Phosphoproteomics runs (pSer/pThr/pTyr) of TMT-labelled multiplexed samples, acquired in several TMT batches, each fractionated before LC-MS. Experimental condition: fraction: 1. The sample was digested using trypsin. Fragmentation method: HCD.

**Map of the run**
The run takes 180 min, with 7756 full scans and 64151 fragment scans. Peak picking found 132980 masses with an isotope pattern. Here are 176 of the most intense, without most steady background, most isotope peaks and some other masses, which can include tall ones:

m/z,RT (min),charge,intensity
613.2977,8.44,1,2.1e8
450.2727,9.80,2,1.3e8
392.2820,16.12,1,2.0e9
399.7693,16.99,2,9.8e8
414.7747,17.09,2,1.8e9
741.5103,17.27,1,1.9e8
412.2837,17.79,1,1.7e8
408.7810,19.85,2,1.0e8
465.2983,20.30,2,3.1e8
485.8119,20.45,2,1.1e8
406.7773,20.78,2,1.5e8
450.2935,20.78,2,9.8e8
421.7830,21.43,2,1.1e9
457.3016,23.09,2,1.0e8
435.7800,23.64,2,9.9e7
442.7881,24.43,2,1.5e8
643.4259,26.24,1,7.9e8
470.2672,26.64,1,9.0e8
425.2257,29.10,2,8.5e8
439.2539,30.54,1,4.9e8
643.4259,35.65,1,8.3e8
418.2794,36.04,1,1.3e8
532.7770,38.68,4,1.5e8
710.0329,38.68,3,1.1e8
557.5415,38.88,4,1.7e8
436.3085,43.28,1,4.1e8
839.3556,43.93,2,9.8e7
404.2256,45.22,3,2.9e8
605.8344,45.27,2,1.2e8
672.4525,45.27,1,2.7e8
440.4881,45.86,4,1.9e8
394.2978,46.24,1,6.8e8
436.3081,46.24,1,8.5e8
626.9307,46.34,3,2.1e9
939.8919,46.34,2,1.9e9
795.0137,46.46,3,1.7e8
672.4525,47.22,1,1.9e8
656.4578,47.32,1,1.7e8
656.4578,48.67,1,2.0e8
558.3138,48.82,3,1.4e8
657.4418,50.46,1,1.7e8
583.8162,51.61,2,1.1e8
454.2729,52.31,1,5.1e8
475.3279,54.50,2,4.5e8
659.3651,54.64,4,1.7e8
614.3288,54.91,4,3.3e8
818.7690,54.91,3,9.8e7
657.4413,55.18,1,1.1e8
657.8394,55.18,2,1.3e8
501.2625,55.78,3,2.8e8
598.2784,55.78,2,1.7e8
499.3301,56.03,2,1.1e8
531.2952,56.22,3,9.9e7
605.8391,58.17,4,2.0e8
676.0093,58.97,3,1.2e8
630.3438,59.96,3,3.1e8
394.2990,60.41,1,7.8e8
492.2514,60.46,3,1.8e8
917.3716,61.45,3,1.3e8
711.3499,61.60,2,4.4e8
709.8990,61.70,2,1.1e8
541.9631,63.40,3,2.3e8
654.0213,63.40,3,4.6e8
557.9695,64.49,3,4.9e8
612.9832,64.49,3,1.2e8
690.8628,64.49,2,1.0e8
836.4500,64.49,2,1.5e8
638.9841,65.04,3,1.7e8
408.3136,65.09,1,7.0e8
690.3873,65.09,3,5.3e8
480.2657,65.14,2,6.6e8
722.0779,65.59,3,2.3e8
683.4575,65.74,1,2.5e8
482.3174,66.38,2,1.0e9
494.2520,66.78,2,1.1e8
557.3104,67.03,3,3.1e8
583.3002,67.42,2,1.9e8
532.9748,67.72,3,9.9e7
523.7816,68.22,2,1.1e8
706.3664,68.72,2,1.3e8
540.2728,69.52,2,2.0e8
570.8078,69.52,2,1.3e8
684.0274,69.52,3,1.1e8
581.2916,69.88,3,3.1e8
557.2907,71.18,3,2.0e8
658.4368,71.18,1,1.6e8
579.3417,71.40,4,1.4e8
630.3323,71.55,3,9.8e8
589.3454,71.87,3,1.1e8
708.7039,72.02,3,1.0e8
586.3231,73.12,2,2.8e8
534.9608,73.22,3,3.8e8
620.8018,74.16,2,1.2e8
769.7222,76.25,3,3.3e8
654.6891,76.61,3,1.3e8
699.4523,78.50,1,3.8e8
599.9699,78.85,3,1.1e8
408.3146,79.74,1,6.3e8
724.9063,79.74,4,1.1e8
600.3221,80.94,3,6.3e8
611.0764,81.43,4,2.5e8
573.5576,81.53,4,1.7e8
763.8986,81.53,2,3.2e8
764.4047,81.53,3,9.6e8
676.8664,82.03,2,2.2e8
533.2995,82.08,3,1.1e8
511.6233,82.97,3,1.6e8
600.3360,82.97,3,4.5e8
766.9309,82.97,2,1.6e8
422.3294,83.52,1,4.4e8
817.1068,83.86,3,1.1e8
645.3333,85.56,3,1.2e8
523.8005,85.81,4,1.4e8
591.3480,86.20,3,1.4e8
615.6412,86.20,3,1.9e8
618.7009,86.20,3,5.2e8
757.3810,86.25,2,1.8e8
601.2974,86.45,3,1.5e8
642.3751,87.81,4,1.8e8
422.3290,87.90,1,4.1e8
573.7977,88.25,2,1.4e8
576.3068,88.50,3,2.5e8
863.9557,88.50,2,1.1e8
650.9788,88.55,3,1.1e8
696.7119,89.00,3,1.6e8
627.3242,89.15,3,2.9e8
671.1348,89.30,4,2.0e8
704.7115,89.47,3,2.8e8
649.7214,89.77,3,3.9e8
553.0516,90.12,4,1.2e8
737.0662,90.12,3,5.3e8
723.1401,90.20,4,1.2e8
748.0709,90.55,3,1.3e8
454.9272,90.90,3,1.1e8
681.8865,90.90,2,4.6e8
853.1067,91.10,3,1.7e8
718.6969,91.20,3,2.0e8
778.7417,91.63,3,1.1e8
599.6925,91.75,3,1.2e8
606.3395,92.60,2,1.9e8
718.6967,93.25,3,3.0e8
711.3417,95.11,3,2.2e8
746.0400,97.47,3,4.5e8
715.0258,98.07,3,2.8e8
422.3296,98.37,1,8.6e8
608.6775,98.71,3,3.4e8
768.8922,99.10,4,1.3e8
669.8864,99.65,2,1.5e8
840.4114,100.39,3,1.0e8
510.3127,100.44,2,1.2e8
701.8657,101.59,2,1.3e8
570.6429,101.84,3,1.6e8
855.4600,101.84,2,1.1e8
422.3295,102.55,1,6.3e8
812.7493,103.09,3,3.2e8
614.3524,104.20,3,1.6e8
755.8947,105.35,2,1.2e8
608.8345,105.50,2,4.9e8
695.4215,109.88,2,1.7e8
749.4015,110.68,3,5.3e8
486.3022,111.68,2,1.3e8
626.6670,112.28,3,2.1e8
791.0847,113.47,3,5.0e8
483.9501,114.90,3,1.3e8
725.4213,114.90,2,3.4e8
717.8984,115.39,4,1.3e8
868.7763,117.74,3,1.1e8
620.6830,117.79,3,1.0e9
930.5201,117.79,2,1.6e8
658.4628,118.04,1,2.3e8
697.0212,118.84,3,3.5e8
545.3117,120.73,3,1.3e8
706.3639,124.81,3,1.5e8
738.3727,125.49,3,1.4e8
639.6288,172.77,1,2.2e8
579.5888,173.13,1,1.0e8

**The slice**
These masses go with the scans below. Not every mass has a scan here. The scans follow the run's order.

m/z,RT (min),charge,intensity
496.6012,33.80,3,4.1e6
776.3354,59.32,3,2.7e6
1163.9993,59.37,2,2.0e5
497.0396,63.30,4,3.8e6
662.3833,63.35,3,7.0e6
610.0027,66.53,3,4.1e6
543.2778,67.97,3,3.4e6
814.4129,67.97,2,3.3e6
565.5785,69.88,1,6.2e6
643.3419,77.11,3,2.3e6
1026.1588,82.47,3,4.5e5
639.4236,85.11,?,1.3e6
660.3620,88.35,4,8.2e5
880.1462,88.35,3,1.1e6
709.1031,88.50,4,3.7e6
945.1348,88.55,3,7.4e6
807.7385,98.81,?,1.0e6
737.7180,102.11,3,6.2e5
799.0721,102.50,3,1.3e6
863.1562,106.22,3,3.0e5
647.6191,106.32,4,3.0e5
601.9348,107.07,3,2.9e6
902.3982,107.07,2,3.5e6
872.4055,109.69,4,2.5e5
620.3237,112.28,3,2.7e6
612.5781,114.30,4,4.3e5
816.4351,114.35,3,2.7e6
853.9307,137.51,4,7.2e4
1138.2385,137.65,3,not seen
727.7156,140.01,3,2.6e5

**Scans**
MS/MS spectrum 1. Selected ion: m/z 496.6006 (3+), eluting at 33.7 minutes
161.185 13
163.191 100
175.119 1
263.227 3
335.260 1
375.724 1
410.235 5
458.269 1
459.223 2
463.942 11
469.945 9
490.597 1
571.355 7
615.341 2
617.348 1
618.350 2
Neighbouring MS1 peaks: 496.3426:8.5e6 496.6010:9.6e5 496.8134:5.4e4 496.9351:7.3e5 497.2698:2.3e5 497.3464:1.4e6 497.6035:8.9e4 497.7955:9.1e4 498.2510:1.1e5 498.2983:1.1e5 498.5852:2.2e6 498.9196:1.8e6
Fragment annotation:
* 175.119 = y1 +R
* 571.355 = y5
* 375.724 = b4 2+
* 459.223 = b5 2+ +S(ph)
* 410.235 = b5-H3PO4 2+
* 463.942 = precursor-H3PO4 3+
* 490.597 = precursor-H2O 3+
Candidates, best first:
#1 (tmtpro)-TTSRS(ph)PVLSR (0.70)
#2 anything else (0.30)

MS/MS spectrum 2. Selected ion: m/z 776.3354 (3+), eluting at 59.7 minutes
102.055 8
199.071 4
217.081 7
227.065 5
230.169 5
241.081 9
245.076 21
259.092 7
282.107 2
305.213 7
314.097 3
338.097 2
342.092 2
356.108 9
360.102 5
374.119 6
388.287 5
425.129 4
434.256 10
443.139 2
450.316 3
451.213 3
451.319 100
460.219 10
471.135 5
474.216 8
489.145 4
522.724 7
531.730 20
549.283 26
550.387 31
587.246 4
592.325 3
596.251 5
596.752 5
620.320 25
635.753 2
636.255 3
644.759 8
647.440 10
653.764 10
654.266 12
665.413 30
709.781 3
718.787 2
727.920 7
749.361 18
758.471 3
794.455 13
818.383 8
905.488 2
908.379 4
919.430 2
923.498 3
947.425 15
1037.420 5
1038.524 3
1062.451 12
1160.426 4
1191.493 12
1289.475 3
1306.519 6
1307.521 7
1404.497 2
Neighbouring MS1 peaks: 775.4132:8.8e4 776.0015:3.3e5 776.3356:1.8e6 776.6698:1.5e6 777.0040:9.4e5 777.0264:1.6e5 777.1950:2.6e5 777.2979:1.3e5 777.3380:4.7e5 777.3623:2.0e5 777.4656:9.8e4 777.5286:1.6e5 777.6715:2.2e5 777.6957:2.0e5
Fragment annotation:
* 451.319 = y1 +K(tmtpro)
* 550.387 = y2 +V
* 665.413 = y3 +D
* 794.455 = y4 +E
* 923.498 = y5 +E
* 1038.524 = y6 +D
* 434.256 = b1 +(tmtpro)-E
* 549.283 = b2 +D
* 620.320 = b3 +A
* 749.361 = b4 +E
* 1160.426 = b7 +S(ph)ED
* 1289.475 = b8 +E
* 1404.497 = b9 +D
* 905.488 = y5-H2O
* 818.383 = b5-H3PO4
* 947.425 = b6-H3PO4
* 1062.451 = b7-H3PO4
* 1191.493 = b8-H3PO4
* 1306.519 = b9-H3PO4
* 592.325 = a3
* 217.081 = ED-CO internal
* 227.065 = ED-H2O internal
* 241.081 = EE-H2O internal
* 245.076 = ED internal
* 259.092 = EE internal
* 342.092 = DED-H2O internal
* 356.108 = EDE-H2O internal
* 360.102 = DED internal
* 374.119 = EDE internal
* 489.145 = EDED internal
* 102.055 = Imm-E
* 305.213 = cleaved tag
* 1307.521 = b9-H3PO4 M+1
Candidates, best first:
#1 (tmtpro)-EDAES(ph)EDEDEEDVK(tmtpro) (0.99)

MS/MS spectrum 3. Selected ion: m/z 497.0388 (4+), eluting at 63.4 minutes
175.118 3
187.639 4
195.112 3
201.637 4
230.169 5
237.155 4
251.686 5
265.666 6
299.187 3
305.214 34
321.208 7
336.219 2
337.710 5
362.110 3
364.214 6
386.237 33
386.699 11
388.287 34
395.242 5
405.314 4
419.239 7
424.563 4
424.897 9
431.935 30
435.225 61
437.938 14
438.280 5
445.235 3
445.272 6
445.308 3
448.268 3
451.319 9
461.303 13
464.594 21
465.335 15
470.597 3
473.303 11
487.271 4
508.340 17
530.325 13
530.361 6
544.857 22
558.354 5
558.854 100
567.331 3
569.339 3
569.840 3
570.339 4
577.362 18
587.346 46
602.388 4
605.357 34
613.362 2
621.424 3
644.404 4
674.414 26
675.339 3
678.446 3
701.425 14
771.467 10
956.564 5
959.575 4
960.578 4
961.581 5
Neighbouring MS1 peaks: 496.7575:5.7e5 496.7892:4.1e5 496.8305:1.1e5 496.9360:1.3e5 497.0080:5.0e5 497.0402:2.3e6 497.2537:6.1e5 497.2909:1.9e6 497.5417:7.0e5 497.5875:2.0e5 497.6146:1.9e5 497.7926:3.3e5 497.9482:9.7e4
Fragment annotation:
* 451.319 = y1 +K(tmtpro)
* 508.340 = y2 +G
* 675.339 = y3 +S(ph)
* 386.699 = y4 2+ +P
* 435.225 = y5 2+ +P
* 473.303 = b2 +(tmtpro)-PA
* 530.325 = b3 +G
* 587.346 = b4 +G
* 558.854 = b6 2+ +PK(tmtpro)
* 577.362 = y3-H3PO4
* 674.414 = y4-H3PO4
* 337.710 = y4-H3PO4 2+
* 771.467 = y5-H3PO4
* 386.237 = y5-H3PO4 2+
* 602.388 = y6-H3PO4 2+
* 569.339 = b4-H2O
* 445.308 = a2
* 195.112 = PP internal
* 362.110 = PPS(ph) internal
* 530.361 = PK(tmtpro) internal
* 644.404 = GGPK(tmtpro) internal
* 305.214 = cleaved tag
Candidates, best first:
#1 (tmtpro)-PAGGPK(tmtpro)PPS(ph)GK(tmtpro) (0.99)

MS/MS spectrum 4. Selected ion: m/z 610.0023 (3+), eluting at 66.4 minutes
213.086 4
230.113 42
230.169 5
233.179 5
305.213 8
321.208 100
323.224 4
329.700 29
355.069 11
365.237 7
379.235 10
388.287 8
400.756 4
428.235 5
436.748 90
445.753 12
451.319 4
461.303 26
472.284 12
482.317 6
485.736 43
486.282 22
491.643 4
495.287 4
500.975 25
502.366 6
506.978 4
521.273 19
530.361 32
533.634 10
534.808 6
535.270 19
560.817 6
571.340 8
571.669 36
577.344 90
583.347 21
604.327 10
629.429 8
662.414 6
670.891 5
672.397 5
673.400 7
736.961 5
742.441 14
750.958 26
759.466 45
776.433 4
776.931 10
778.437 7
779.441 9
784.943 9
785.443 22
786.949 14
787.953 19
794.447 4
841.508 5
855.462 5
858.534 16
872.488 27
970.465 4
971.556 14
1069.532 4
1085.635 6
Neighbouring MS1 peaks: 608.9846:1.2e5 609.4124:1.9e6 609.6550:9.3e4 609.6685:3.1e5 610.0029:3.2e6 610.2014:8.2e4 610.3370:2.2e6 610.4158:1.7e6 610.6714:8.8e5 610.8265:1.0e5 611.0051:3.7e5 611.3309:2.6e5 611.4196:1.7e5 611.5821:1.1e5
Fragment annotation:
* 230.113 = y2 +PN
* 662.414 = y3 +K(tmtpro)
* 759.466 = y4 +P
* 858.534 = y5 +V
* 970.465 = b6
* 485.736 = b6 2+
* 1069.532 = b7 +V
* 535.270 = b7 2+
* 213.086 = y2-NH3
* 742.441 = y4-NH3
* 841.508 = y5-NH3
* 329.700 = b4-H3PO4 2+
* 379.235 = b5-H3PO4 2+
* 872.488 = b6-H3PO4
* 436.748 = b6-H3PO4 2+
* 971.556 = b7-H3PO4
* 486.282 = b7-H3PO4 2+
* 534.808 = b8-H3PO4 2+
* 750.958 = b9-H3PO4 2+
* 577.344 = precursor-H3PO4 3+
* 604.327 = precursor-NH3 3+
* 502.366 = PK(tmtpro)-CO internal
* 530.361 = PK(tmtpro) internal
* 629.429 = VPK(tmtpro) internal
* 305.213 = cleaved tag
Candidates, best first:
#1 (tmtpro)-RAGS(ph)VDVPK(tmtpro)PN (0.99)

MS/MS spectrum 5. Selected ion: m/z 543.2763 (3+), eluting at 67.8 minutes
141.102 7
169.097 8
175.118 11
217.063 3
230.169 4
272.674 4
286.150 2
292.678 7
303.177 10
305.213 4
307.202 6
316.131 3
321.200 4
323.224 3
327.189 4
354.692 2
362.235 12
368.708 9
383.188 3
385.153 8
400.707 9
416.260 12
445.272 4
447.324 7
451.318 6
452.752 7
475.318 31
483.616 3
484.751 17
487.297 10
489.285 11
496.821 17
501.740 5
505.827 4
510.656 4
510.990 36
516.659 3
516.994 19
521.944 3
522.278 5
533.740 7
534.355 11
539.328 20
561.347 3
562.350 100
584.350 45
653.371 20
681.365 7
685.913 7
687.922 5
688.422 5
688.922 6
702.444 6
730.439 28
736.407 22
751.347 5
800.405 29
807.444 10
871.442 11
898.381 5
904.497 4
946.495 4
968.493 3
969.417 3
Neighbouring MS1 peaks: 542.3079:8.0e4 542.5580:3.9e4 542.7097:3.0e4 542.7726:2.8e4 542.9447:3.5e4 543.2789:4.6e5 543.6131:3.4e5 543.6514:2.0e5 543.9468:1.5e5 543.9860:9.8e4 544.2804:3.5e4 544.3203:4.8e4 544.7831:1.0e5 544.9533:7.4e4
Fragment annotation:
* 175.118 = y1 +R
* 303.177 = y2 +Q
* 416.260 = y3 +L
* 487.297 = y4 +A
* 584.350 = y5 +P
* 292.678 = y5 2+
* 751.347 = y6 +S(ph)
* 898.381 = y7 +M(ox)
* 969.417 = y8 +A
* 533.740 = y9 2+ +P
* 362.235 = b1 +(tmtpro)-G
* 475.318 = b2 +L
* 562.350 = b3 +S
* 730.439 = b5 +PA
* 286.150 = y2-NH3
* 653.371 = y6-H3PO4
* 327.189 = y6-H3PO4 2+
* 800.405 = y7-H3PO4
* 400.707 = y7-H3PO4 2+
* 871.442 = y8-H3PO4
* 968.493 = y9-H3PO4
* 484.751 = y9-H3PO4 2+
* 501.740 = y9-CH4SO 2+
* 946.495 = b7-H3PO4
* 447.324 = a2
* 534.355 = a3
* 702.444 = a5
* 521.944 = precursor-CH4SO 3+
* 141.102 = PA-CO internal
* 169.097 = PA internal
* 316.131 = PAM(ox) internal
* 305.213 = cleaved tag
* 522.278 = precursor-CH4SO 3+ M+1
Candidates, best first:
#1 (tmtpro)-GLSPAM(ox)S(ph)PALQR (0.99)

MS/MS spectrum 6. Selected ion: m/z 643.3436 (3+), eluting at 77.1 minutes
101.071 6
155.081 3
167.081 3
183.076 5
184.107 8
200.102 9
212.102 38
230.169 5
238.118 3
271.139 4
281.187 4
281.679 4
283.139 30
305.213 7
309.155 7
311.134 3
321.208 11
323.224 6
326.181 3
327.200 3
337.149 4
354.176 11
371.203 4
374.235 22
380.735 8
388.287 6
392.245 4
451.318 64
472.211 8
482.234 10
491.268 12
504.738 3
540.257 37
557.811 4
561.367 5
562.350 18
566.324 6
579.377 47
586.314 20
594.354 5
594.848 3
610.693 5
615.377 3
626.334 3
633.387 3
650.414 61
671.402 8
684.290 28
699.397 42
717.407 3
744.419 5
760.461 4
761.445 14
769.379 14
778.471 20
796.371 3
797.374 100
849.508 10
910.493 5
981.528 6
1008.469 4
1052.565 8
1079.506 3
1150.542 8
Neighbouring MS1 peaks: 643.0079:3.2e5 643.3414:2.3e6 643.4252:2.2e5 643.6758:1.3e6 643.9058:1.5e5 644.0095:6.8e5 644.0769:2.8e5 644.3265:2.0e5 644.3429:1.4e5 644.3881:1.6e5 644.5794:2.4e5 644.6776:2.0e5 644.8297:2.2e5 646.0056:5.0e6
Fragment annotation:
* 451.318 = y1 +K(tmtpro)
* 579.377 = y2 +Q
* 650.414 = y3 +A
* 778.471 = y4 +Q
* 849.508 = y5 +A
* 566.324 = y8 2+ +PNA
* 472.211 = b1 +(tmtpro)-S(ph)
* 684.290 = b3 +PD
* 797.374 = b4 +L
* 1008.469 = b6 +PN
* 1079.506 = b7 +A
* 1150.542 = b8 +A
* 561.367 = y2-H2O
* 562.350 = y2-NH3
* 281.679 = y2-NH3 2+
* 633.387 = y3-NH3
* 760.461 = y4-H2O
* 761.445 = y4-NH3
* 557.811 = y8-NH3 2+
* 586.314 = b3-H3PO4
* 699.397 = b4-H3PO4
* 910.493 = b6-H3PO4
* 981.528 = b7-H3PO4
* 1052.565 = b8-H3PO4
* 769.379 = a4
* 184.107 = PN-CO internal
* 200.102 = AQ internal
* 212.102 = PN internal
* 271.139 = AAQ internal
* 283.139 = PNA internal
* 354.176 = PNAA internal
* 482.234 = PNAAQ internal
* 101.071 = Imm-Q
* 305.213 = cleaved tag
Candidates, best first:
#1 (tmtpro)-S(ph)PDLPNAAQAQK(tmtpro) (0.98)

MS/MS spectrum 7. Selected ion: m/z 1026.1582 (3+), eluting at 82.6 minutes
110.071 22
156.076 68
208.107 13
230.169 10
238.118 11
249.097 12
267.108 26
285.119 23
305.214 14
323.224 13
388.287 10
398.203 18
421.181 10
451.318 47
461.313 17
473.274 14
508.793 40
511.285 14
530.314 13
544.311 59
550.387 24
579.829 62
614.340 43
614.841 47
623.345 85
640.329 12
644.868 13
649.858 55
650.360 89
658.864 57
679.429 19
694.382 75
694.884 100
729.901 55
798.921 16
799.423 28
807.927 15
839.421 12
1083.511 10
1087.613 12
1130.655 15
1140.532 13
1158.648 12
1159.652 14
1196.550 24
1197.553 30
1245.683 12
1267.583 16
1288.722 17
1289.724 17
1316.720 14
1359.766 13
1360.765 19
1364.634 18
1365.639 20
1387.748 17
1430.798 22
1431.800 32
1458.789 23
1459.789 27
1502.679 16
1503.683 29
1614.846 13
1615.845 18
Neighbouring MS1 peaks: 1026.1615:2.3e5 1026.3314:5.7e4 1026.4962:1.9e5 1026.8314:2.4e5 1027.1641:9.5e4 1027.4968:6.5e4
Fragment annotation:
* 156.076 = y1 +H
* 285.119 = y2 +E
* 398.203 = y3 +L
* 511.285 = y4 +L
* 640.329 = y5 +E
* 839.421 = y7 +AQ
* 1196.550 = y12
* 1267.583 = y13 +A
* 1364.634 = y14 +P
* 461.313 = b1 +(tmtpro)-R
* 473.274 = b7 2+
* 508.793 = b8 2+ +A
* 1087.613 = b9 +A
* 544.311 = b9 2+
* 1158.648 = b10 +A
* 579.829 = b10 2+
* 1245.683 = b11 +S
* 623.345 = b11 2+
* 1316.720 = b12 +A
* 658.864 = b12 2+
* 1387.748 = b13 +A
* 694.382 = b13 2+
* 1458.789 = b14 +A
* 729.901 = b14 2+
* 267.108 = y2-H2O
* 614.340 = b11-H2O 2+
* 649.858 = b12-H2O 2+
* 1614.846 = b16-H3PO4
* 807.927 = b16-H3PO4 2+
* 1130.655 = a10
* 1288.722 = a12
* 1359.766 = a13
* 1430.798 = a14
* 110.071 = Imm-H
* 305.214 = cleaved tag
* 614.841 = b11-H2O 2+ M+1
* 694.884 = b13 2+ M+1
* 1159.652 = b10 M+1
* 1197.553 = y12 M+1
* 1289.724 = a12 M+1
* 1360.765 = a13 M+1
* 1365.639 = y14 M+1
* 1431.800 = a14 M+1
* 1459.789 = b14 M+1
* 1615.845 = b16-H3PO4 M+1
Candidates, best first:
#1 (tmtpro)-RPAASSAAAASAAASS(ph)PAGGGGEAQELLEH (0.90)
#2 (tmtpro)-RPAASSAAAASAAAS(ph)SPAGGGGEAQELLEH (0.10)
Same sequence; the site is what is uncertain.

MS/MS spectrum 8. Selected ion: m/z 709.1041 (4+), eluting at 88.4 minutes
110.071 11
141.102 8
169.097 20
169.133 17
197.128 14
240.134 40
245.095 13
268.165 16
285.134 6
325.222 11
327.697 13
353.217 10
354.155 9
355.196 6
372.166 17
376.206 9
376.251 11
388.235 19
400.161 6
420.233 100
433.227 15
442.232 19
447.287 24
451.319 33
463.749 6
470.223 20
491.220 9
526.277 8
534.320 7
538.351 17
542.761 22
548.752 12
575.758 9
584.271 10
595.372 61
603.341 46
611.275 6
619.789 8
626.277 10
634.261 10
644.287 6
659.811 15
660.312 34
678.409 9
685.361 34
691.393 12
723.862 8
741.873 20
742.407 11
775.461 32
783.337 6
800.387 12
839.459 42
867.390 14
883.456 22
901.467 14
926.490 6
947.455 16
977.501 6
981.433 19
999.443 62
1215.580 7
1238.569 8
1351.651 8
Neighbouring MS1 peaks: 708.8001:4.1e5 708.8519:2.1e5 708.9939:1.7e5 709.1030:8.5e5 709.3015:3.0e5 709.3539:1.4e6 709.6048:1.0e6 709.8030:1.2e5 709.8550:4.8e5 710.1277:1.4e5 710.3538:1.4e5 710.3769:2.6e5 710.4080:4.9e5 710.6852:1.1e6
Fragment annotation:
* 451.319 = y1 +K(tmtpro)
* 538.351 = y2 +S
* 595.372 = y3 +G
* 742.407 = y4 +M(ox)
* 839.459 = y5 +P
* 420.233 = y5 2+
* 926.490 = y6 +S
* 463.749 = y6 2+
* 1215.580 = y9 +SDS
* 741.873 = y12 2+ +PVA
* 376.251 = b1 +(tmtpro)-A
* 447.287 = b2 +A
* 534.320 = b3 +S
* 999.443 = b7
* 1238.569 = b10 +PAA
* 1351.651 = b11 +L
* 678.409 = y4-CH4SO
* 775.461 = y5-CH4SO
* 388.235 = y5-CH4SO 2+
* 603.341 = b4-H3PO4
* 867.390 = b6-H2O
* 901.467 = b7-H3PO4
* 981.433 = b7-H2O
* 141.102 = PA-CO internal
* 169.097 = PA internal
* 169.133 = PV-CO internal
* 197.128 = PV internal
* 240.134 = PAA internal
* 245.095 = PM(ox) internal
* 268.165 = PVA internal
* 353.217 = PAAL internal
* 355.196 = PVAS internal
* 470.223 = PVASD internal
Candidates, best first:
#1 (tmtpro)-AASS(ph)PSNPAALPVASDSSPM(ox)GSK(tmtpro) (0.98)

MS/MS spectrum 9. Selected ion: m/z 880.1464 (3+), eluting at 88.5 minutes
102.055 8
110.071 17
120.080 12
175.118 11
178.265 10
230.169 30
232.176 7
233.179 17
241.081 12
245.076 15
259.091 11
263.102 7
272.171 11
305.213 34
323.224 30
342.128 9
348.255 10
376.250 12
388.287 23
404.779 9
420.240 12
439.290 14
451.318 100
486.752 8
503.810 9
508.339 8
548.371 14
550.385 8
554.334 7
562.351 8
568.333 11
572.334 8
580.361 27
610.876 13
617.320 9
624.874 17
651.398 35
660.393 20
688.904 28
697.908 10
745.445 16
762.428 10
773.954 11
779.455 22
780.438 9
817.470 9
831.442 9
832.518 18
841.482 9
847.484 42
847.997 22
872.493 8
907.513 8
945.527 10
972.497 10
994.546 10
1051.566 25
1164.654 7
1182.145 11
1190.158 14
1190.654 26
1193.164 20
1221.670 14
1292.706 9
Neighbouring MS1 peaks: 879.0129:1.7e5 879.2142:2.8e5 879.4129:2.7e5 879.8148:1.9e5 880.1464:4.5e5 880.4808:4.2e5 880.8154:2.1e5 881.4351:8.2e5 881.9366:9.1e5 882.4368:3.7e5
Fragment annotation:
* 451.318 = y1 +K(tmtpro)
* 580.361 = y2 +E
* 651.398 = y3 +A
* 779.455 = y4 +Q
* 907.513 = y5 +Q
* 994.546 = y6 +S
* 1051.566 = y7 +G
* 1164.654 = y8 +L
* 1221.670 = y9 +G
* 1292.706 = y10 +A
* 376.250 = b1 +(tmtpro)-A
* 404.779 = b2 2+ +K(tmtpro)
* 617.320 = b5 2+ +S(ph)EE
* 562.351 = y2-H2O
* 762.428 = y4-NH3
* 439.290 = b3-H3PO4 2+
* 503.810 = b4-H3PO4 2+
* 568.333 = b5-H3PO4 2+
* 624.874 = b6-H3PO4 2+
* 660.393 = b7-H3PO4 2+
* 688.904 = b8-H3PO4 2+
* 745.445 = b9-H3PO4 2+
* 773.954 = b10-H3PO4 2+
* 817.470 = b11-H3PO4 2+
* 945.527 = b13-H3PO4 2+
* 348.255 = a1
* 847.484 = precursor-H3PO4 3+
* 241.081 = EE-H2O internal
* 259.091 = EE internal
* 102.055 = Imm-E
* 305.213 = cleaved tag
Candidates, best first:
#1 (tmtpro)-AK(tmtpro)S(ph)EELAGLGSQQAEK(tmtpro) (0.99)

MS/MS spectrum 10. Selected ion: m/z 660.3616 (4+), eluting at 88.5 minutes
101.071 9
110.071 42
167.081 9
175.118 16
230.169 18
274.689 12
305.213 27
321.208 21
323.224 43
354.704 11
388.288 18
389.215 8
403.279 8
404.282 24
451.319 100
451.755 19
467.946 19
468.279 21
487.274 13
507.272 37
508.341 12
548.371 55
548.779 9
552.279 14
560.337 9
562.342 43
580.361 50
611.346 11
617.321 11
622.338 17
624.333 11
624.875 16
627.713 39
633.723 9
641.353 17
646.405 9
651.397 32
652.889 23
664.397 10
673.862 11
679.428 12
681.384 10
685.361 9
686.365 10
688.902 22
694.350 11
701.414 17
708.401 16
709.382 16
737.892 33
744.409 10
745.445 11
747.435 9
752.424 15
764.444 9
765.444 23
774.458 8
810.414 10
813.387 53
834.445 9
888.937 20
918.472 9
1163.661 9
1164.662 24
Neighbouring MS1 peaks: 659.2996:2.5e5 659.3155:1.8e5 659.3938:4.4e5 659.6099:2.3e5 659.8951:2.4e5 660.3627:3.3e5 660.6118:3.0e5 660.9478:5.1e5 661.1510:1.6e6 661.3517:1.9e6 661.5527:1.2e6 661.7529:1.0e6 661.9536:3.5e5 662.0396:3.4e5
Same neutral mass as scan 9, in a different charge state and at about the same time. Shared peaks include scan 9's b5 2+, y1, y2, y3 and y8.
Fragment annotation:
* 451.319 = y1 +K(tmtpro)
* 580.361 = y2 +E
* 651.397 = y3 +A
* 1164.662 = y8
* 611.346 = y9 2+ +G
* 617.321 = b5 2+
* 673.862 = b6 2+ +L
* 709.382 = b7 2+ +A
* 737.892 = b8 2+ +G
* 624.875 = b6-H3PO4 2+
* 688.902 = b8-H3PO4 2+
* 745.445 = b9-H3PO4 2+
* 101.071 = Imm-Q
* 305.213 = cleaved tag
Candidates, best first:
#1 (tmtpro)-AK(tmtpro)S(ph)EELAGLGSQQAEK(tmtpro) (0.90)

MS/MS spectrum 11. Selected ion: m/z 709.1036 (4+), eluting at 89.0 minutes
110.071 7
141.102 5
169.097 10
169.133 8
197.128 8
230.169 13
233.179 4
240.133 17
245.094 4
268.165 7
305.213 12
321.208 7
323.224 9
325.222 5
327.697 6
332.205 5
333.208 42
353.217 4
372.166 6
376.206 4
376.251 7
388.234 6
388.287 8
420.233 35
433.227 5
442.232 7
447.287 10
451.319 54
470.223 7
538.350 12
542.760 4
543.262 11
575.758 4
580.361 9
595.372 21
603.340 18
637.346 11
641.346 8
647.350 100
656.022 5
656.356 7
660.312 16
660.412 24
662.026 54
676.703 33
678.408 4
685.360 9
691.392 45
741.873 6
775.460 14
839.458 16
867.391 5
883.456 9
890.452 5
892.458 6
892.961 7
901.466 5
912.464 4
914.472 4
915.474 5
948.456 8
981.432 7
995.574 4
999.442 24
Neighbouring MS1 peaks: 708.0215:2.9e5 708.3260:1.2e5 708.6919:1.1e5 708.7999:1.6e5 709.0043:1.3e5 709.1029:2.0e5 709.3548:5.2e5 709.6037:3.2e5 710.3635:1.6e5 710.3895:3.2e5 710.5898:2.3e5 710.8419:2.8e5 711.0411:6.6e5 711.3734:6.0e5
Same precursor as scan 8. The peaks in common include that scan's b2, b7, y1, y2, y3, y5, y5 2+ and y12 2+.
Fragment annotation:
* 451.319 = y1 +K(tmtpro)
* 538.350 = y2 +S
* 595.372 = y3 +G
* 839.458 = y5 +PM(ox)
* 420.233 = y5 2+
* 741.873 = y12 2+
* 376.251 = b1 +(tmtpro)-A
* 447.287 = b2 +A
* 999.442 = b7
* 678.408 = y4-CH4SO
* 775.460 = y5-CH4SO
* 388.234 = y5-CH4SO 2+
* 603.340 = b4-H3PO4
* 867.391 = b6-H2O
* 901.466 = b7-H3PO4
* 981.432 = b7-H2O
* 240.133 = PAA internal
* 268.165 = PVA internal
* 353.217 = PAAL internal
* 470.223 = PVASD internal
* 305.213 = cleaved tag
Candidates, best first:
#1 (tmtpro)-AASS(ph)PSNPAALPVASDSSPM(ox)GSK(tmtpro) (0.70)
#2 (tmtpro)-AAS(ph)SPSNPAALPVASDSSPM(ox)GSK(tmtpro) (0.20)
Same sequence; the site is what is uncertain.

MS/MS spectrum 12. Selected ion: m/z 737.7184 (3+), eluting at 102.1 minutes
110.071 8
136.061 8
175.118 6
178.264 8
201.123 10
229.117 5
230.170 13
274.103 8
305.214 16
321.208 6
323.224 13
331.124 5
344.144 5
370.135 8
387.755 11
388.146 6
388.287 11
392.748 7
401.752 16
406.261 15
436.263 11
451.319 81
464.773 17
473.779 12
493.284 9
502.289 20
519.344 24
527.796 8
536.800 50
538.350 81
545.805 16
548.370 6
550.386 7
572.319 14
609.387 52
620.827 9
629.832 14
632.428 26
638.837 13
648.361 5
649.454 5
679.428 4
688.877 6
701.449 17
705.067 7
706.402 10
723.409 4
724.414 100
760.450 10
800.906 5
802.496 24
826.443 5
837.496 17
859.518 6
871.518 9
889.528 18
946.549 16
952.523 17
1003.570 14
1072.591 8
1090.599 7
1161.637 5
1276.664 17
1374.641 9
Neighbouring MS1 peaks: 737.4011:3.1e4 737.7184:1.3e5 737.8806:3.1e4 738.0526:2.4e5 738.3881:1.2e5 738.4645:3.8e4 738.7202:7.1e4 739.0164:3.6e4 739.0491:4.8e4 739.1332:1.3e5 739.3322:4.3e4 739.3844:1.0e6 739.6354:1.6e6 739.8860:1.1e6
Fragment annotation:
* 451.319 = y1 +K(tmtpro)
* 538.350 = y2 +S
* 609.387 = y3 +A
* 724.414 = y4 +D
* 837.496 = y5 +I
* 952.523 = y6 +D
* 406.261 = b1 +(tmtpro)-T
* 519.344 = b2 +L
* 632.428 = b3 +L
* 1374.641 = b11
* 706.402 = y4-H2O
* 701.449 = b4-H3PO4
* 802.496 = b5-H3PO4
* 889.528 = b6-H3PO4
* 946.549 = b7-H3PO4
* 1003.570 = b8-H3PO4
* 1090.599 = b9-H3PO4
* 1161.637 = b10-H3PO4
* 1276.664 = b11-H3PO4
* 201.123 = DI-CO internal
* 229.117 = DI internal
* 274.103 = SAD internal
* 331.124 = GSAD internal
* 344.144 = DID internal
* 305.214 = cleaved tag
Candidates, best first:
#1 (tmtpro)-TLLS(ph)TSGGSADIDASK(tmtpro) (0.85)
#2 (tmtpro)-TLLST(ph)SGGSADIDASK(tmtpro) (0.10)
Same sequence; the site is what is uncertain.

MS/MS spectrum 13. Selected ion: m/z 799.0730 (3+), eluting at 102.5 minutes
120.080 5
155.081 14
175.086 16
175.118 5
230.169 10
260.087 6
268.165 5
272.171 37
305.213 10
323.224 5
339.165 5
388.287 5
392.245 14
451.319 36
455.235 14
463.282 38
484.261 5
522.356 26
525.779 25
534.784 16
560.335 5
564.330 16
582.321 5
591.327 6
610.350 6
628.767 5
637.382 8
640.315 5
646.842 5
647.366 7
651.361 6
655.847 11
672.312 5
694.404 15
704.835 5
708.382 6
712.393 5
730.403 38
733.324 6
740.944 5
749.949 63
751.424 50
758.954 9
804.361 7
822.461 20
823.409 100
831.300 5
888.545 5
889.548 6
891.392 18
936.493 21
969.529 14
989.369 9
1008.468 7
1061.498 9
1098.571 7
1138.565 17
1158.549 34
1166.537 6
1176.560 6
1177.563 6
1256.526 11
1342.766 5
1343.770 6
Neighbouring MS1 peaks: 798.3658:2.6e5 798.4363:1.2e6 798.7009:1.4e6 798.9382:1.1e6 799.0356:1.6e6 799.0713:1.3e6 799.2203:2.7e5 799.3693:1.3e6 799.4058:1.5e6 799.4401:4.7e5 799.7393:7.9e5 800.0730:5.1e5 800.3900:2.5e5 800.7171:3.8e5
Fragment annotation:
* 451.319 = y1 +K(tmtpro)
* 522.356 = y2 +A
* 637.382 = y3 +D
* 694.404 = y4 +G
* 751.424 = y5 +G
* 822.461 = y6 +A
* 969.529 = y7 +F
* 1098.571 = y8 +E
* 392.245 = b1 +(tmtpro)-S
* 463.282 = b2 +A
* 560.335 = b3 +P
* 647.366 = b4 +S
* 730.403 = b5-H3PO4
* 1008.468 = b7-H2O
* 1166.537 = b9-H2O
* 120.080 = Imm-F
* 305.213 = cleaved tag
Candidates, best first:
#1 (tmtpro)-SAPST(ph)PTGTLEFAGGDAK(tmtpro) (0.95)

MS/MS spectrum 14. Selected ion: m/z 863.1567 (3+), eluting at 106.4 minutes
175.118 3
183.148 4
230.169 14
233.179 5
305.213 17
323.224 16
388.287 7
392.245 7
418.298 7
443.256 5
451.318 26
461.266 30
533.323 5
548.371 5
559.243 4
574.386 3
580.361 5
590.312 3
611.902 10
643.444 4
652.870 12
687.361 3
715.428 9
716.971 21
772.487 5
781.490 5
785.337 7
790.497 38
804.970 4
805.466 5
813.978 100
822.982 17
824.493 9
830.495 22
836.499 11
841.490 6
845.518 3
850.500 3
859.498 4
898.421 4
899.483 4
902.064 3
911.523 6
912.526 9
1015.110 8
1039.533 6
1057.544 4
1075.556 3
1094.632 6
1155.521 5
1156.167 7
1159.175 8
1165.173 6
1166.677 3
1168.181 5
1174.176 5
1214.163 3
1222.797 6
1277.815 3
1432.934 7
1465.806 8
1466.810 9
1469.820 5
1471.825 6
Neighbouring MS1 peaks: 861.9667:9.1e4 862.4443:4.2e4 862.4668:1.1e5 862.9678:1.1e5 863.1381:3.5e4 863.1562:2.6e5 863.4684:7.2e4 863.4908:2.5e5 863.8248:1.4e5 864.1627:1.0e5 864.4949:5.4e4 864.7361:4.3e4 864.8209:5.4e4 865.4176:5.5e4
Fragment annotation:
* 451.318 = y1 +K(tmtpro)
* 580.361 = y2 +E
* 790.497 = y4 +PL
* 1222.797 = y5 +K(tmtpro)
* 611.902 = y5 2+
* 1432.934 = y7 +PI
* 716.971 = y7 2+
* 781.490 = y8 2+ +E
* 845.518 = y9 2+ +Q
* 902.064 = y10 2+ +I
* 1015.110 = y12 2+ +PE
* 392.245 = b1 +(tmtpro)-S
* 559.243 = b2 +S(ph)
* 785.337 = b4 +PE
* 898.421 = b5 +I
* 1155.521 = b7 +QE
* 899.483 = b10 2+ +PIK(tmtpro)
* 772.487 = y4-H2O
* 461.266 = b2-H3PO4
* 687.361 = b4-H3PO4
* 1057.544 = b7-H3PO4
* 850.500 = b10-H3PO4 2+
* 830.495 = precursor-H3PO4 3+
* 643.444 = PIK(tmtpro) internal
* 305.213 = cleaved tag
Candidates, best first:
#1 (tmtpro)-SS(ph)PEIQEPIK(tmtpro)PLEK(tmtpro) (0.99)

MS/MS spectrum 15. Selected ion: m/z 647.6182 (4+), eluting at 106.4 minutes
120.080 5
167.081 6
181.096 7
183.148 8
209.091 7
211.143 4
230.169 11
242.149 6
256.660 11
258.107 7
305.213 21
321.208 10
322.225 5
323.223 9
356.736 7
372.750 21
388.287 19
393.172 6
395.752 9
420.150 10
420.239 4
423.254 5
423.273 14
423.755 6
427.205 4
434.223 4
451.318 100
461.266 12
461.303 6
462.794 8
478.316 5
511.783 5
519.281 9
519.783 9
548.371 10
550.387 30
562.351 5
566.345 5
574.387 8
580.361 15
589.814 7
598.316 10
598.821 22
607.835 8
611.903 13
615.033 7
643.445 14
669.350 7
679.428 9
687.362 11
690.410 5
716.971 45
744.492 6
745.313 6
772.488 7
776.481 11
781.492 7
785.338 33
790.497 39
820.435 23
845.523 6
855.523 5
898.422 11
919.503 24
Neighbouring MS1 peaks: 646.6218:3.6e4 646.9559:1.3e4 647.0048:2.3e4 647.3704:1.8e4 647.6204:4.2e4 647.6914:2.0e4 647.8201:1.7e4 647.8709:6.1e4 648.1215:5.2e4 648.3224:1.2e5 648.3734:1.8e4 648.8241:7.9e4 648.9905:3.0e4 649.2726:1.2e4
Same neutral mass as scan 14, in a different charge state and at about the same time. Shared peaks include scan 14's b5, y1, y2, y4, y5 2+, y7 2+, y8 2+ and y9 2+.
Fragment annotation:
* 451.318 = y1 +K(tmtpro)
* 580.361 = y2 +E
* 790.497 = y4 +PL
* 395.752 = y4 2+
* 611.903 = y5 2+ +K(tmtpro)
* 716.971 = y7 2+ +PI
* 478.316 = y7 3+
* 781.492 = y8 2+ +E
* 845.523 = y9 2+ +Q
* 785.338 = b4
* 898.422 = b5 +I
* 562.351 = y2-H2O
* 772.488 = y4-H2O
* 461.266 = b2-H3PO4
* 687.362 = b4-H3PO4
* 183.148 = PI-CO internal
* 211.143 = PI internal
* 242.149 = IQ internal
* 258.107 = QE internal
* 643.445 = PIK(tmtpro) internal
* 305.213 = cleaved tag
Candidates, best first:
#1 (tmtpro)-SS(ph)PEIQEPIK(tmtpro)PLEK(tmtpro) (0.90)
#2 (tmtpro)-S(ph)SPEIQEPIK(tmtpro)PLEK(tmtpro) (0.10)
Same sequence; the site is what is uncertain.

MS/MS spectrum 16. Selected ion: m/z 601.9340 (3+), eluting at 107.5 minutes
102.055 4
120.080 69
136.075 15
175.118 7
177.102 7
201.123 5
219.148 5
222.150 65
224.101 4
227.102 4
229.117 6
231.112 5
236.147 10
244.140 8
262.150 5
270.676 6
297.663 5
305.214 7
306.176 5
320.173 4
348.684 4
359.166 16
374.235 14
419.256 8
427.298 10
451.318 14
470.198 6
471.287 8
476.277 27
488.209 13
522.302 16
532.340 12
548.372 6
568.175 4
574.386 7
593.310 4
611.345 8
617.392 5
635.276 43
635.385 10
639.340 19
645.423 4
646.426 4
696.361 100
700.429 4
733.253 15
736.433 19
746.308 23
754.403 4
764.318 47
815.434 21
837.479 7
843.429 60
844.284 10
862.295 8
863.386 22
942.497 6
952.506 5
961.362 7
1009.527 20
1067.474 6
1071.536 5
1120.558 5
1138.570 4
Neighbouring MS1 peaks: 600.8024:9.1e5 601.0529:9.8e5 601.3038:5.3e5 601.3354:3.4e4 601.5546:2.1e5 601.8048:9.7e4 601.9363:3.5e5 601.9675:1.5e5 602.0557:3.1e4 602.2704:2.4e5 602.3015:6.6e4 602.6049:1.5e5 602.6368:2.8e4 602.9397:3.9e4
Fragment annotation:
* 175.118 = y1 +R
* 733.253 = y5
* 862.295 = y6 +E
* 961.362 = y7 +V
* 419.256 = b1 +(tmtpro)-N
* 476.277 = b2 +G
* 639.340 = b3 +Y
* 696.361 = b4 +G
* 843.429 = b5 +F
* 942.497 = b6 +V
* 1071.536 = b7 +E
* 244.140 = y2-H3PO4
* 359.166 = y3-H3PO4
* 488.209 = y4-H3PO4
* 568.175 = y4-H2O
* 635.276 = y5-H3PO4
* 764.318 = y6-H3PO4
* 844.284 = y6-H2O
* 863.386 = y7-H3PO4
* 1067.474 = y9-H3PO4
* 611.345 = a3
* 815.434 = a5
* 201.123 = VE-CO internal
* 229.117 = VE internal
* 102.055 = Imm-E
* 120.080 = Imm-F
* 136.075 = Imm-Y
* 305.214 = cleaved tag
Candidates, best first:
#1 (tmtpro)-NGYGFVEFEDS(ph)R (0.85)
#2 anything else (0.15)

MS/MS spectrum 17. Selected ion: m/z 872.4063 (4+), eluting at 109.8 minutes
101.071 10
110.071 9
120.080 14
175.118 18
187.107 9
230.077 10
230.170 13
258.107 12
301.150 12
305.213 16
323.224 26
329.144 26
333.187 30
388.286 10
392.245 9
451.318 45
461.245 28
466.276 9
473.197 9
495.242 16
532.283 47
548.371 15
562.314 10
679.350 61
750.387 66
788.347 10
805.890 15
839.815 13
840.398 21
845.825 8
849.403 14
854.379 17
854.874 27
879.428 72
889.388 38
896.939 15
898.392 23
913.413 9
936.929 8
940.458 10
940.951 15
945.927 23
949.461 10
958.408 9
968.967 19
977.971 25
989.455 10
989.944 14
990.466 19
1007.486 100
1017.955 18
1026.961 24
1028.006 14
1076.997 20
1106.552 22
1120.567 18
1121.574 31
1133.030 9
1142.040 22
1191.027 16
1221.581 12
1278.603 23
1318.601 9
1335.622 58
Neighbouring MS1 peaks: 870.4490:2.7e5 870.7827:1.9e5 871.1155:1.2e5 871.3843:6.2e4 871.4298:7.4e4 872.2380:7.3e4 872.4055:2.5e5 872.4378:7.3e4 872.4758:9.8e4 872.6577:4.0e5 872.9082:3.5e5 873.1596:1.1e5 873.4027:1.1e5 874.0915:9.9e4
Fragment annotation:
* 175.118 = y1 +R
* 333.187 = y3 +GT
* 461.245 = y4 +Q
* 532.283 = y5 +A
* 679.350 = y6 +F
* 750.387 = y7 +A
* 879.428 = y8 +E
* 1007.486 = y9 +Q
* 1106.552 = y10 +V
* 1221.581 = y11 +D
* 1278.603 = y12 +G
* 1335.622 = y13 +G
* 392.245 = b1 +(tmtpro)-S
* 788.347 = b5
* 854.874 = b14 2+
* 898.392 = b15 2+ +S
* 1026.961 = b18 2+ +LSG
* 1191.027 = b22 2+
* 990.466 = y9-NH3
* 495.242 = y9-H2O 2+
* 1318.601 = y13-NH3
* 562.314 = b3-H3PO4
* 958.408 = b7-H2O
* 805.890 = b14-H3PO4 2+
* 849.403 = b15-H3PO4 2+
* 889.388 = b15-H2O 2+
* 945.927 = b16-H2O 2+
* 949.461 = b17-H3PO4 2+
* 989.944 = b17-NH3 2+
* 977.971 = b18-H3PO4 2+
* 1017.955 = b18-H2O 2+
* 1142.040 = b22-H3PO4 2+
* 230.077 = GGD internal
* 258.107 = QE internal
* 301.150 = SGVG internal
* 329.144 = QEA internal
* 101.071 = Imm-Q
* 110.071 = Imm-H
* 120.080 = Imm-F
* 305.213 = cleaved tag
Candidates, best first:
#1 (tmtpro)-STS(ph)AGSTPTHGPQDSLSGVGGDVQEAFAQGTR (0.55)
#2 (tmtpro)-ST(ph)SAGSTPTHGPQDSLSGVGGDVQEAFAQGTR (0.40)
Same sequence; the site is what is uncertain.

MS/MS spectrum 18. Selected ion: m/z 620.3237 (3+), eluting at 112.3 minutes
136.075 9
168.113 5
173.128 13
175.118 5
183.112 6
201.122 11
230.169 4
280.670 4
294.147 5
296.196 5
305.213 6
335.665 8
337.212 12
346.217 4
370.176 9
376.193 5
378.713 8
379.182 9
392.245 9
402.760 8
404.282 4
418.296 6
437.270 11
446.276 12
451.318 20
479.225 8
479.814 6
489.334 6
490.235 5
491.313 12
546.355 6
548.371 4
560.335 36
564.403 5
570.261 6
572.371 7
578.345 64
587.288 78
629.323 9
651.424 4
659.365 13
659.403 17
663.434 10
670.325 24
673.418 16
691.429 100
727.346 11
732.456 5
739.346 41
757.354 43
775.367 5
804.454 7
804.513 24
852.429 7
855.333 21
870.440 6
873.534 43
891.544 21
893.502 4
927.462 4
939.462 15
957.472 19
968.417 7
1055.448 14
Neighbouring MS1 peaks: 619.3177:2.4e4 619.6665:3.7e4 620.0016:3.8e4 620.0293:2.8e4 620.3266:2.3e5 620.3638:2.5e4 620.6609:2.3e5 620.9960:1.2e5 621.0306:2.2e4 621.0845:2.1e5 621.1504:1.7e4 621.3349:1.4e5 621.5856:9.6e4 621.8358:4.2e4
Fragment annotation:
* 175.118 = y1 +R
* 376.193 = y3 +SN
* 490.235 = y4 +N
* 587.288 = y5 +P
* 294.147 = y5 2+
* 855.333 = y7 +ST(ph)
* 968.417 = y8 +L
* 1055.448 = y9 +S
* 392.245 = b1 +(tmtpro)-S
* 491.313 = b2 +V
* 578.345 = b3 +S
* 691.429 = b4 +L
* 804.513 = b5 +L
* 891.544 = b6 +S
* 570.261 = y5-NH3
* 670.325 = y6-H3PO4
* 335.665 = y6-H3PO4 2+
* 757.354 = y7-H3PO4
* 379.182 = y7-H3PO4 2+
* 870.440 = y8-H3PO4
* 957.472 = y9-H3PO4
* 560.335 = b3-H2O
* 673.418 = b4-H2O
* 873.534 = b6-H2O
* 663.434 = a4
* 173.128 = SL-CO internal
* 183.112 = SL-H2O internal
* 201.122 = SL internal
* 305.213 = cleaved tag
Candidates, best first:
#1 (tmtpro)-SVSLLSLST(ph)PNSNR (0.99)

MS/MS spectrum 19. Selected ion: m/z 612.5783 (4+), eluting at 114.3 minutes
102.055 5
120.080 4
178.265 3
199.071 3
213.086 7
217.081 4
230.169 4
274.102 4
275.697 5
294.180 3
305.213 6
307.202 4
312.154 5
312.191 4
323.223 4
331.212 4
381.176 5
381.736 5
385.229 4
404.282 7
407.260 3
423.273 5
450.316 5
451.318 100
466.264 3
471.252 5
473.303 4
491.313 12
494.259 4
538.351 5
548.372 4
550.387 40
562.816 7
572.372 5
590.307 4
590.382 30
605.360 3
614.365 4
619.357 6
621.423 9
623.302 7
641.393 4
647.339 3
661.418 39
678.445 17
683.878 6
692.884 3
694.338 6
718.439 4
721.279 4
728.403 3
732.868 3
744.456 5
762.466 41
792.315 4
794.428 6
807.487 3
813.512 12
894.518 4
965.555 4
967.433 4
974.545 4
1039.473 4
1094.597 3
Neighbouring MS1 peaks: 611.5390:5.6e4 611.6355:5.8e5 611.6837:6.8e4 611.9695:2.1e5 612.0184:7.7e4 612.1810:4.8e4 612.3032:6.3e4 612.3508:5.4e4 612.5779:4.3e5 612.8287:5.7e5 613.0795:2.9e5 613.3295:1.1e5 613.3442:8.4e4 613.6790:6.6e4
Fragment annotation:
* 451.318 = y1 +K(tmtpro)
* 550.387 = y2 +V
* 275.697 = y2 2+
* 621.423 = y3 +A
* 678.445 = y4 +G
* 807.487 = y5 +E
* 894.518 = y6 +S
* 965.555 = y7 +A
* 1094.597 = y8 +E
* 404.282 = b1 +(tmtpro)-V
* 491.313 = b2 +S
* 590.382 = b3 +V
* 661.418 = b4 +A
* 762.466 = b5 +T
* 974.545 = b7 +PD
* 331.212 = y4-NH3 2+
* 794.428 = y13-H3PO4 2+
* 473.303 = b2-H2O
* 572.372 = b3-H2O
* 744.456 = b5-H2O
* 199.071 = SE-H2O internal
* 213.086 = PD internal
* 217.081 = SE internal
* 274.102 = SEG internal
* 312.154 = PDV internal
* 721.279 = PDVS(ph)LE internal
* 102.055 = Imm-E
* 305.213 = cleaved tag
Candidates, best first:
#1 (tmtpro)-VSVATPDVS(ph)LEASEGAVK(tmtpro) (0.99)

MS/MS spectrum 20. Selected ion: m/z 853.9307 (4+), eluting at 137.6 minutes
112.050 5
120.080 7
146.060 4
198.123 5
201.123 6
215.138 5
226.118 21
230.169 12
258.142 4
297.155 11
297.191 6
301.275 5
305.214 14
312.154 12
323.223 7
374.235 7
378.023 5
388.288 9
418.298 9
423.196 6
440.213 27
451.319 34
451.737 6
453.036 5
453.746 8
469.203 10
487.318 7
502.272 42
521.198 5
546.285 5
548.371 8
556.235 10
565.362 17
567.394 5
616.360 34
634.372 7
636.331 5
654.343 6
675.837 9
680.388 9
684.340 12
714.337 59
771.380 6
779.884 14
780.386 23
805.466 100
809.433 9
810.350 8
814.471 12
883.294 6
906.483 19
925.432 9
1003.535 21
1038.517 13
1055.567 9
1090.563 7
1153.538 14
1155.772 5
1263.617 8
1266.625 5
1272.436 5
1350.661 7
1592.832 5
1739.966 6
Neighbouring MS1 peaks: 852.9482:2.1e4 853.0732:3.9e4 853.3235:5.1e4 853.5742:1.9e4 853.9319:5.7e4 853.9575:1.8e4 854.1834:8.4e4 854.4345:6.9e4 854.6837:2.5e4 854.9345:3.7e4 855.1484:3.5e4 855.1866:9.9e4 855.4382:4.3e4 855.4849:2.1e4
Fragment annotation:
* 451.319 = y1 +K(tmtpro)
* 565.362 = y2 +N
* 680.388 = y3 +D
* 809.433 = y4 +E
* 906.483 = y5 +P
* 453.746 = y5 2+
* 1003.535 = y6 +P
* 502.272 = y6 2+
* 1090.563 = y7 +S
* 779.884 = y12 2+
* 714.337 = b3 +(tmtpro)-S(ph)IE
* 925.432 = b6 +PGG
* 1038.517 = b7 +I
* 1153.538 = b8 +D
* 1266.625 = b9 +I
* 487.318 = b2-H3PO4
* 616.360 = b3-H3PO4
* 1055.567 = b8-H3PO4
* 198.123 = PQ-CO internal
* 201.123 = LS internal
* 215.138 = IT internal
* 226.118 = PQ internal
* 297.155 = PQA internal
* 440.213 = PGGID internal
* 469.203 = PQAGD internal
* 556.235 = PQAGDS internal
* 305.214 = cleaved tag
* 780.386 = y12 2+ M+1
Candidates, best first:
#1 (tmtpro)-S(ph)IEPGGIDITLSSSLPQAGDSPPEDNK(tmtpro) (0.98)

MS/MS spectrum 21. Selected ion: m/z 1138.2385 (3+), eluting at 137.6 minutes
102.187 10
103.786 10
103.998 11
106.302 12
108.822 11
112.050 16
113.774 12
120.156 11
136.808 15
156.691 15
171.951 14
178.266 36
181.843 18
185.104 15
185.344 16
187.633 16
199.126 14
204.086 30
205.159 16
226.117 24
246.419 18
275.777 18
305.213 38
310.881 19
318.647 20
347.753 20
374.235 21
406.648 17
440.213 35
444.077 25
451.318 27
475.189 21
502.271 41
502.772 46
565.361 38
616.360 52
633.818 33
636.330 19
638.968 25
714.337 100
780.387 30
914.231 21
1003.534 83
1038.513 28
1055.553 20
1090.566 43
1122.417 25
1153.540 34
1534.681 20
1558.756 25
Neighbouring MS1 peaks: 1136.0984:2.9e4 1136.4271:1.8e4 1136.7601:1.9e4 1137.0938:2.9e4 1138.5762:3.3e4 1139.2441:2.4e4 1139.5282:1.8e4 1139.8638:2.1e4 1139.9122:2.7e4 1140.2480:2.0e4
Same neutral mass as scan 20, at another charge and at about the same time. Shared peaks include scan 20's b3, b7, b8, y1, y2, y6, y6 2+ and y7.
Fragment annotation:
* 451.318 = y1 +K(tmtpro)
* 565.361 = y2 +N
* 1003.534 = y6
* 502.271 = y6 2+
* 1090.566 = y7 +S
* 1558.756 = y12
* 714.337 = b3 +(tmtpro)-S(ph)IE
* 1038.513 = b7
* 1153.540 = b8 +D
* 616.360 = b3-H3PO4
* 440.213 = PGGID internal
* 305.213 = cleaved tag
* 502.772 = y6 2+ M+1
Candidates, best first:
#1 (tmtpro)-S(ph)IEPGGIDITLSSSLPQAGDSPPEDNK(tmtpro) (0.90)

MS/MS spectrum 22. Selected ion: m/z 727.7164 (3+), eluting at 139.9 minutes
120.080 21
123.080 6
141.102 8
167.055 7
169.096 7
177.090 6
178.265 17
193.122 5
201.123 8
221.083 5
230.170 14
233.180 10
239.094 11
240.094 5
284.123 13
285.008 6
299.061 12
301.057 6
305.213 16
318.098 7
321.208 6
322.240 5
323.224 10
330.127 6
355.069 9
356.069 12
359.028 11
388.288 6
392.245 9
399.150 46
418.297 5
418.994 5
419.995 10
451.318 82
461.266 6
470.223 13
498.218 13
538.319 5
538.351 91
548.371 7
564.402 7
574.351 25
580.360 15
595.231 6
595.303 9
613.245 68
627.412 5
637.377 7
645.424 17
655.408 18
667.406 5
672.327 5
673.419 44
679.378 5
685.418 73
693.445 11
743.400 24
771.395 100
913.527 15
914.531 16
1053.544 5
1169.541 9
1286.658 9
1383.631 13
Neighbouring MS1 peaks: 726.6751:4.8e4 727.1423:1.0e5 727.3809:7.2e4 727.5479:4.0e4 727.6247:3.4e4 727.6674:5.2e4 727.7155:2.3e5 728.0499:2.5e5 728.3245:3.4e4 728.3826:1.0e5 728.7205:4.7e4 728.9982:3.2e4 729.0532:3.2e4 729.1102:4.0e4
Fragment annotation:
* 451.318 = y1 +K(tmtpro)
* 538.351 = y2 +S
* 685.418 = y3 +F
* 913.527 = y5 +DI
* 392.245 = b1 +(tmtpro)-S
* 672.327 = b3 +S(ph)L
* 771.395 = b4 +V
* 1169.541 = b8
* 1383.631 = b10 +VD
* 667.406 = y3-H2O
* 461.266 = b2-H3PO4
* 574.351 = b3-H3PO4
* 673.419 = b4-H3PO4
* 743.400 = a4
* 141.102 = PA-CO internal
* 169.096 = PA internal
* 284.123 = PAD internal
* 330.127 = DDV internal
* 399.150 = PADD internal
* 498.218 = PADDV internal
* 613.245 = PADDVD internal
* 120.080 = Imm-F
* 305.213 = cleaved tag
* 914.531 = y5 M+1
Candidates, best first:
#1 (tmtpro)-SS(ph)LVPADDVDIFSK(tmtpro) (0.98)

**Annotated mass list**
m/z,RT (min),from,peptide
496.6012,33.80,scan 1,(tmtpro)-TTSRS(ph)PVLSR (uncertain)
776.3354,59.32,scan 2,(tmtpro)-EDAES(ph)EDEDEEDVK(tmtpro)
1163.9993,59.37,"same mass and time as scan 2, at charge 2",(tmtpro)-EDAES(ph)EDEDEEDVK(tmtpro)
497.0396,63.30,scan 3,(tmtpro)-PAGGPK(tmtpro)PPS(ph)GK(tmtpro)
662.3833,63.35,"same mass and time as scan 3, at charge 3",(tmtpro)-PAGGPK(tmtpro)PPS(ph)GK(tmtpro)
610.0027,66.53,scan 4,(tmtpro)-RAGS(ph)VDVPK(tmtpro)PN
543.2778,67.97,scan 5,(tmtpro)-GLSPAM(ox)S(ph)PALQR
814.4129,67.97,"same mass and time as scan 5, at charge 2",(tmtpro)-GLSPAM(ox)S(ph)PALQR
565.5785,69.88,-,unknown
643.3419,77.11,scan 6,(tmtpro)-S(ph)PDLPNAAQAQK(tmtpro)
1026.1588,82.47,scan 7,(tmtpro)-RPAASSAAAASAAASS(ph)PAGGGGEAQELLEH (site uncertain)
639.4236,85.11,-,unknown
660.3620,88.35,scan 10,(tmtpro)-AK(tmtpro)S(ph)EELAGLGSQQAEK(tmtpro)
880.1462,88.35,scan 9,(tmtpro)-AK(tmtpro)S(ph)EELAGLGSQQAEK(tmtpro)
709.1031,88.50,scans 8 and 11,(tmtpro)-AASS(ph)PSNPAALPVASDSSPM(ox)GSK(tmtpro)
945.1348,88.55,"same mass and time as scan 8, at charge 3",(tmtpro)-AASS(ph)PSNPAALPVASDSSPM(ox)GSK(tmtpro)
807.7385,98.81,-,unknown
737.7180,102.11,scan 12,(tmtpro)-TLLS(ph)TSGGSADIDASK(tmtpro) (site uncertain)
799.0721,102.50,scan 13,(tmtpro)-SAPST(ph)PTGTLEFAGGDAK(tmtpro)
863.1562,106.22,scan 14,(tmtpro)-SS(ph)PEIQEPIK(tmtpro)PLEK(tmtpro)
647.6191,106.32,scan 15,(tmtpro)-SS(ph)PEIQEPIK(tmtpro)PLEK(tmtpro) (site uncertain)
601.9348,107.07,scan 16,(tmtpro)-NGYGFVEFEDS(ph)R
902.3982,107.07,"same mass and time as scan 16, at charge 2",(tmtpro)-NGYGFVEFEDS(ph)R
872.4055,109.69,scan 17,(tmtpro)-STS(ph)AGSTPTHGPQDSLSGVGGDVQEAFAQGTR (site uncertain)
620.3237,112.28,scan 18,(tmtpro)-SVSLLSLST(ph)PNSNR
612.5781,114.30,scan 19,(tmtpro)-VSVATPDVS(ph)LEASEGAVK(tmtpro)
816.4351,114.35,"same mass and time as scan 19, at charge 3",(tmtpro)-VSVATPDVS(ph)LEASEGAVK(tmtpro)
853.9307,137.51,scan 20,(tmtpro)-S(ph)IEPGGIDITLSSSLPQAGDSPPEDNK(tmtpro)
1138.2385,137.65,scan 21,(tmtpro)-S(ph)IEPGGIDITLSSSLPQAGDSPPEDNK(tmtpro)
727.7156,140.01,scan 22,(tmtpro)-SS(ph)LVPADDVDIFSK(tmtpro)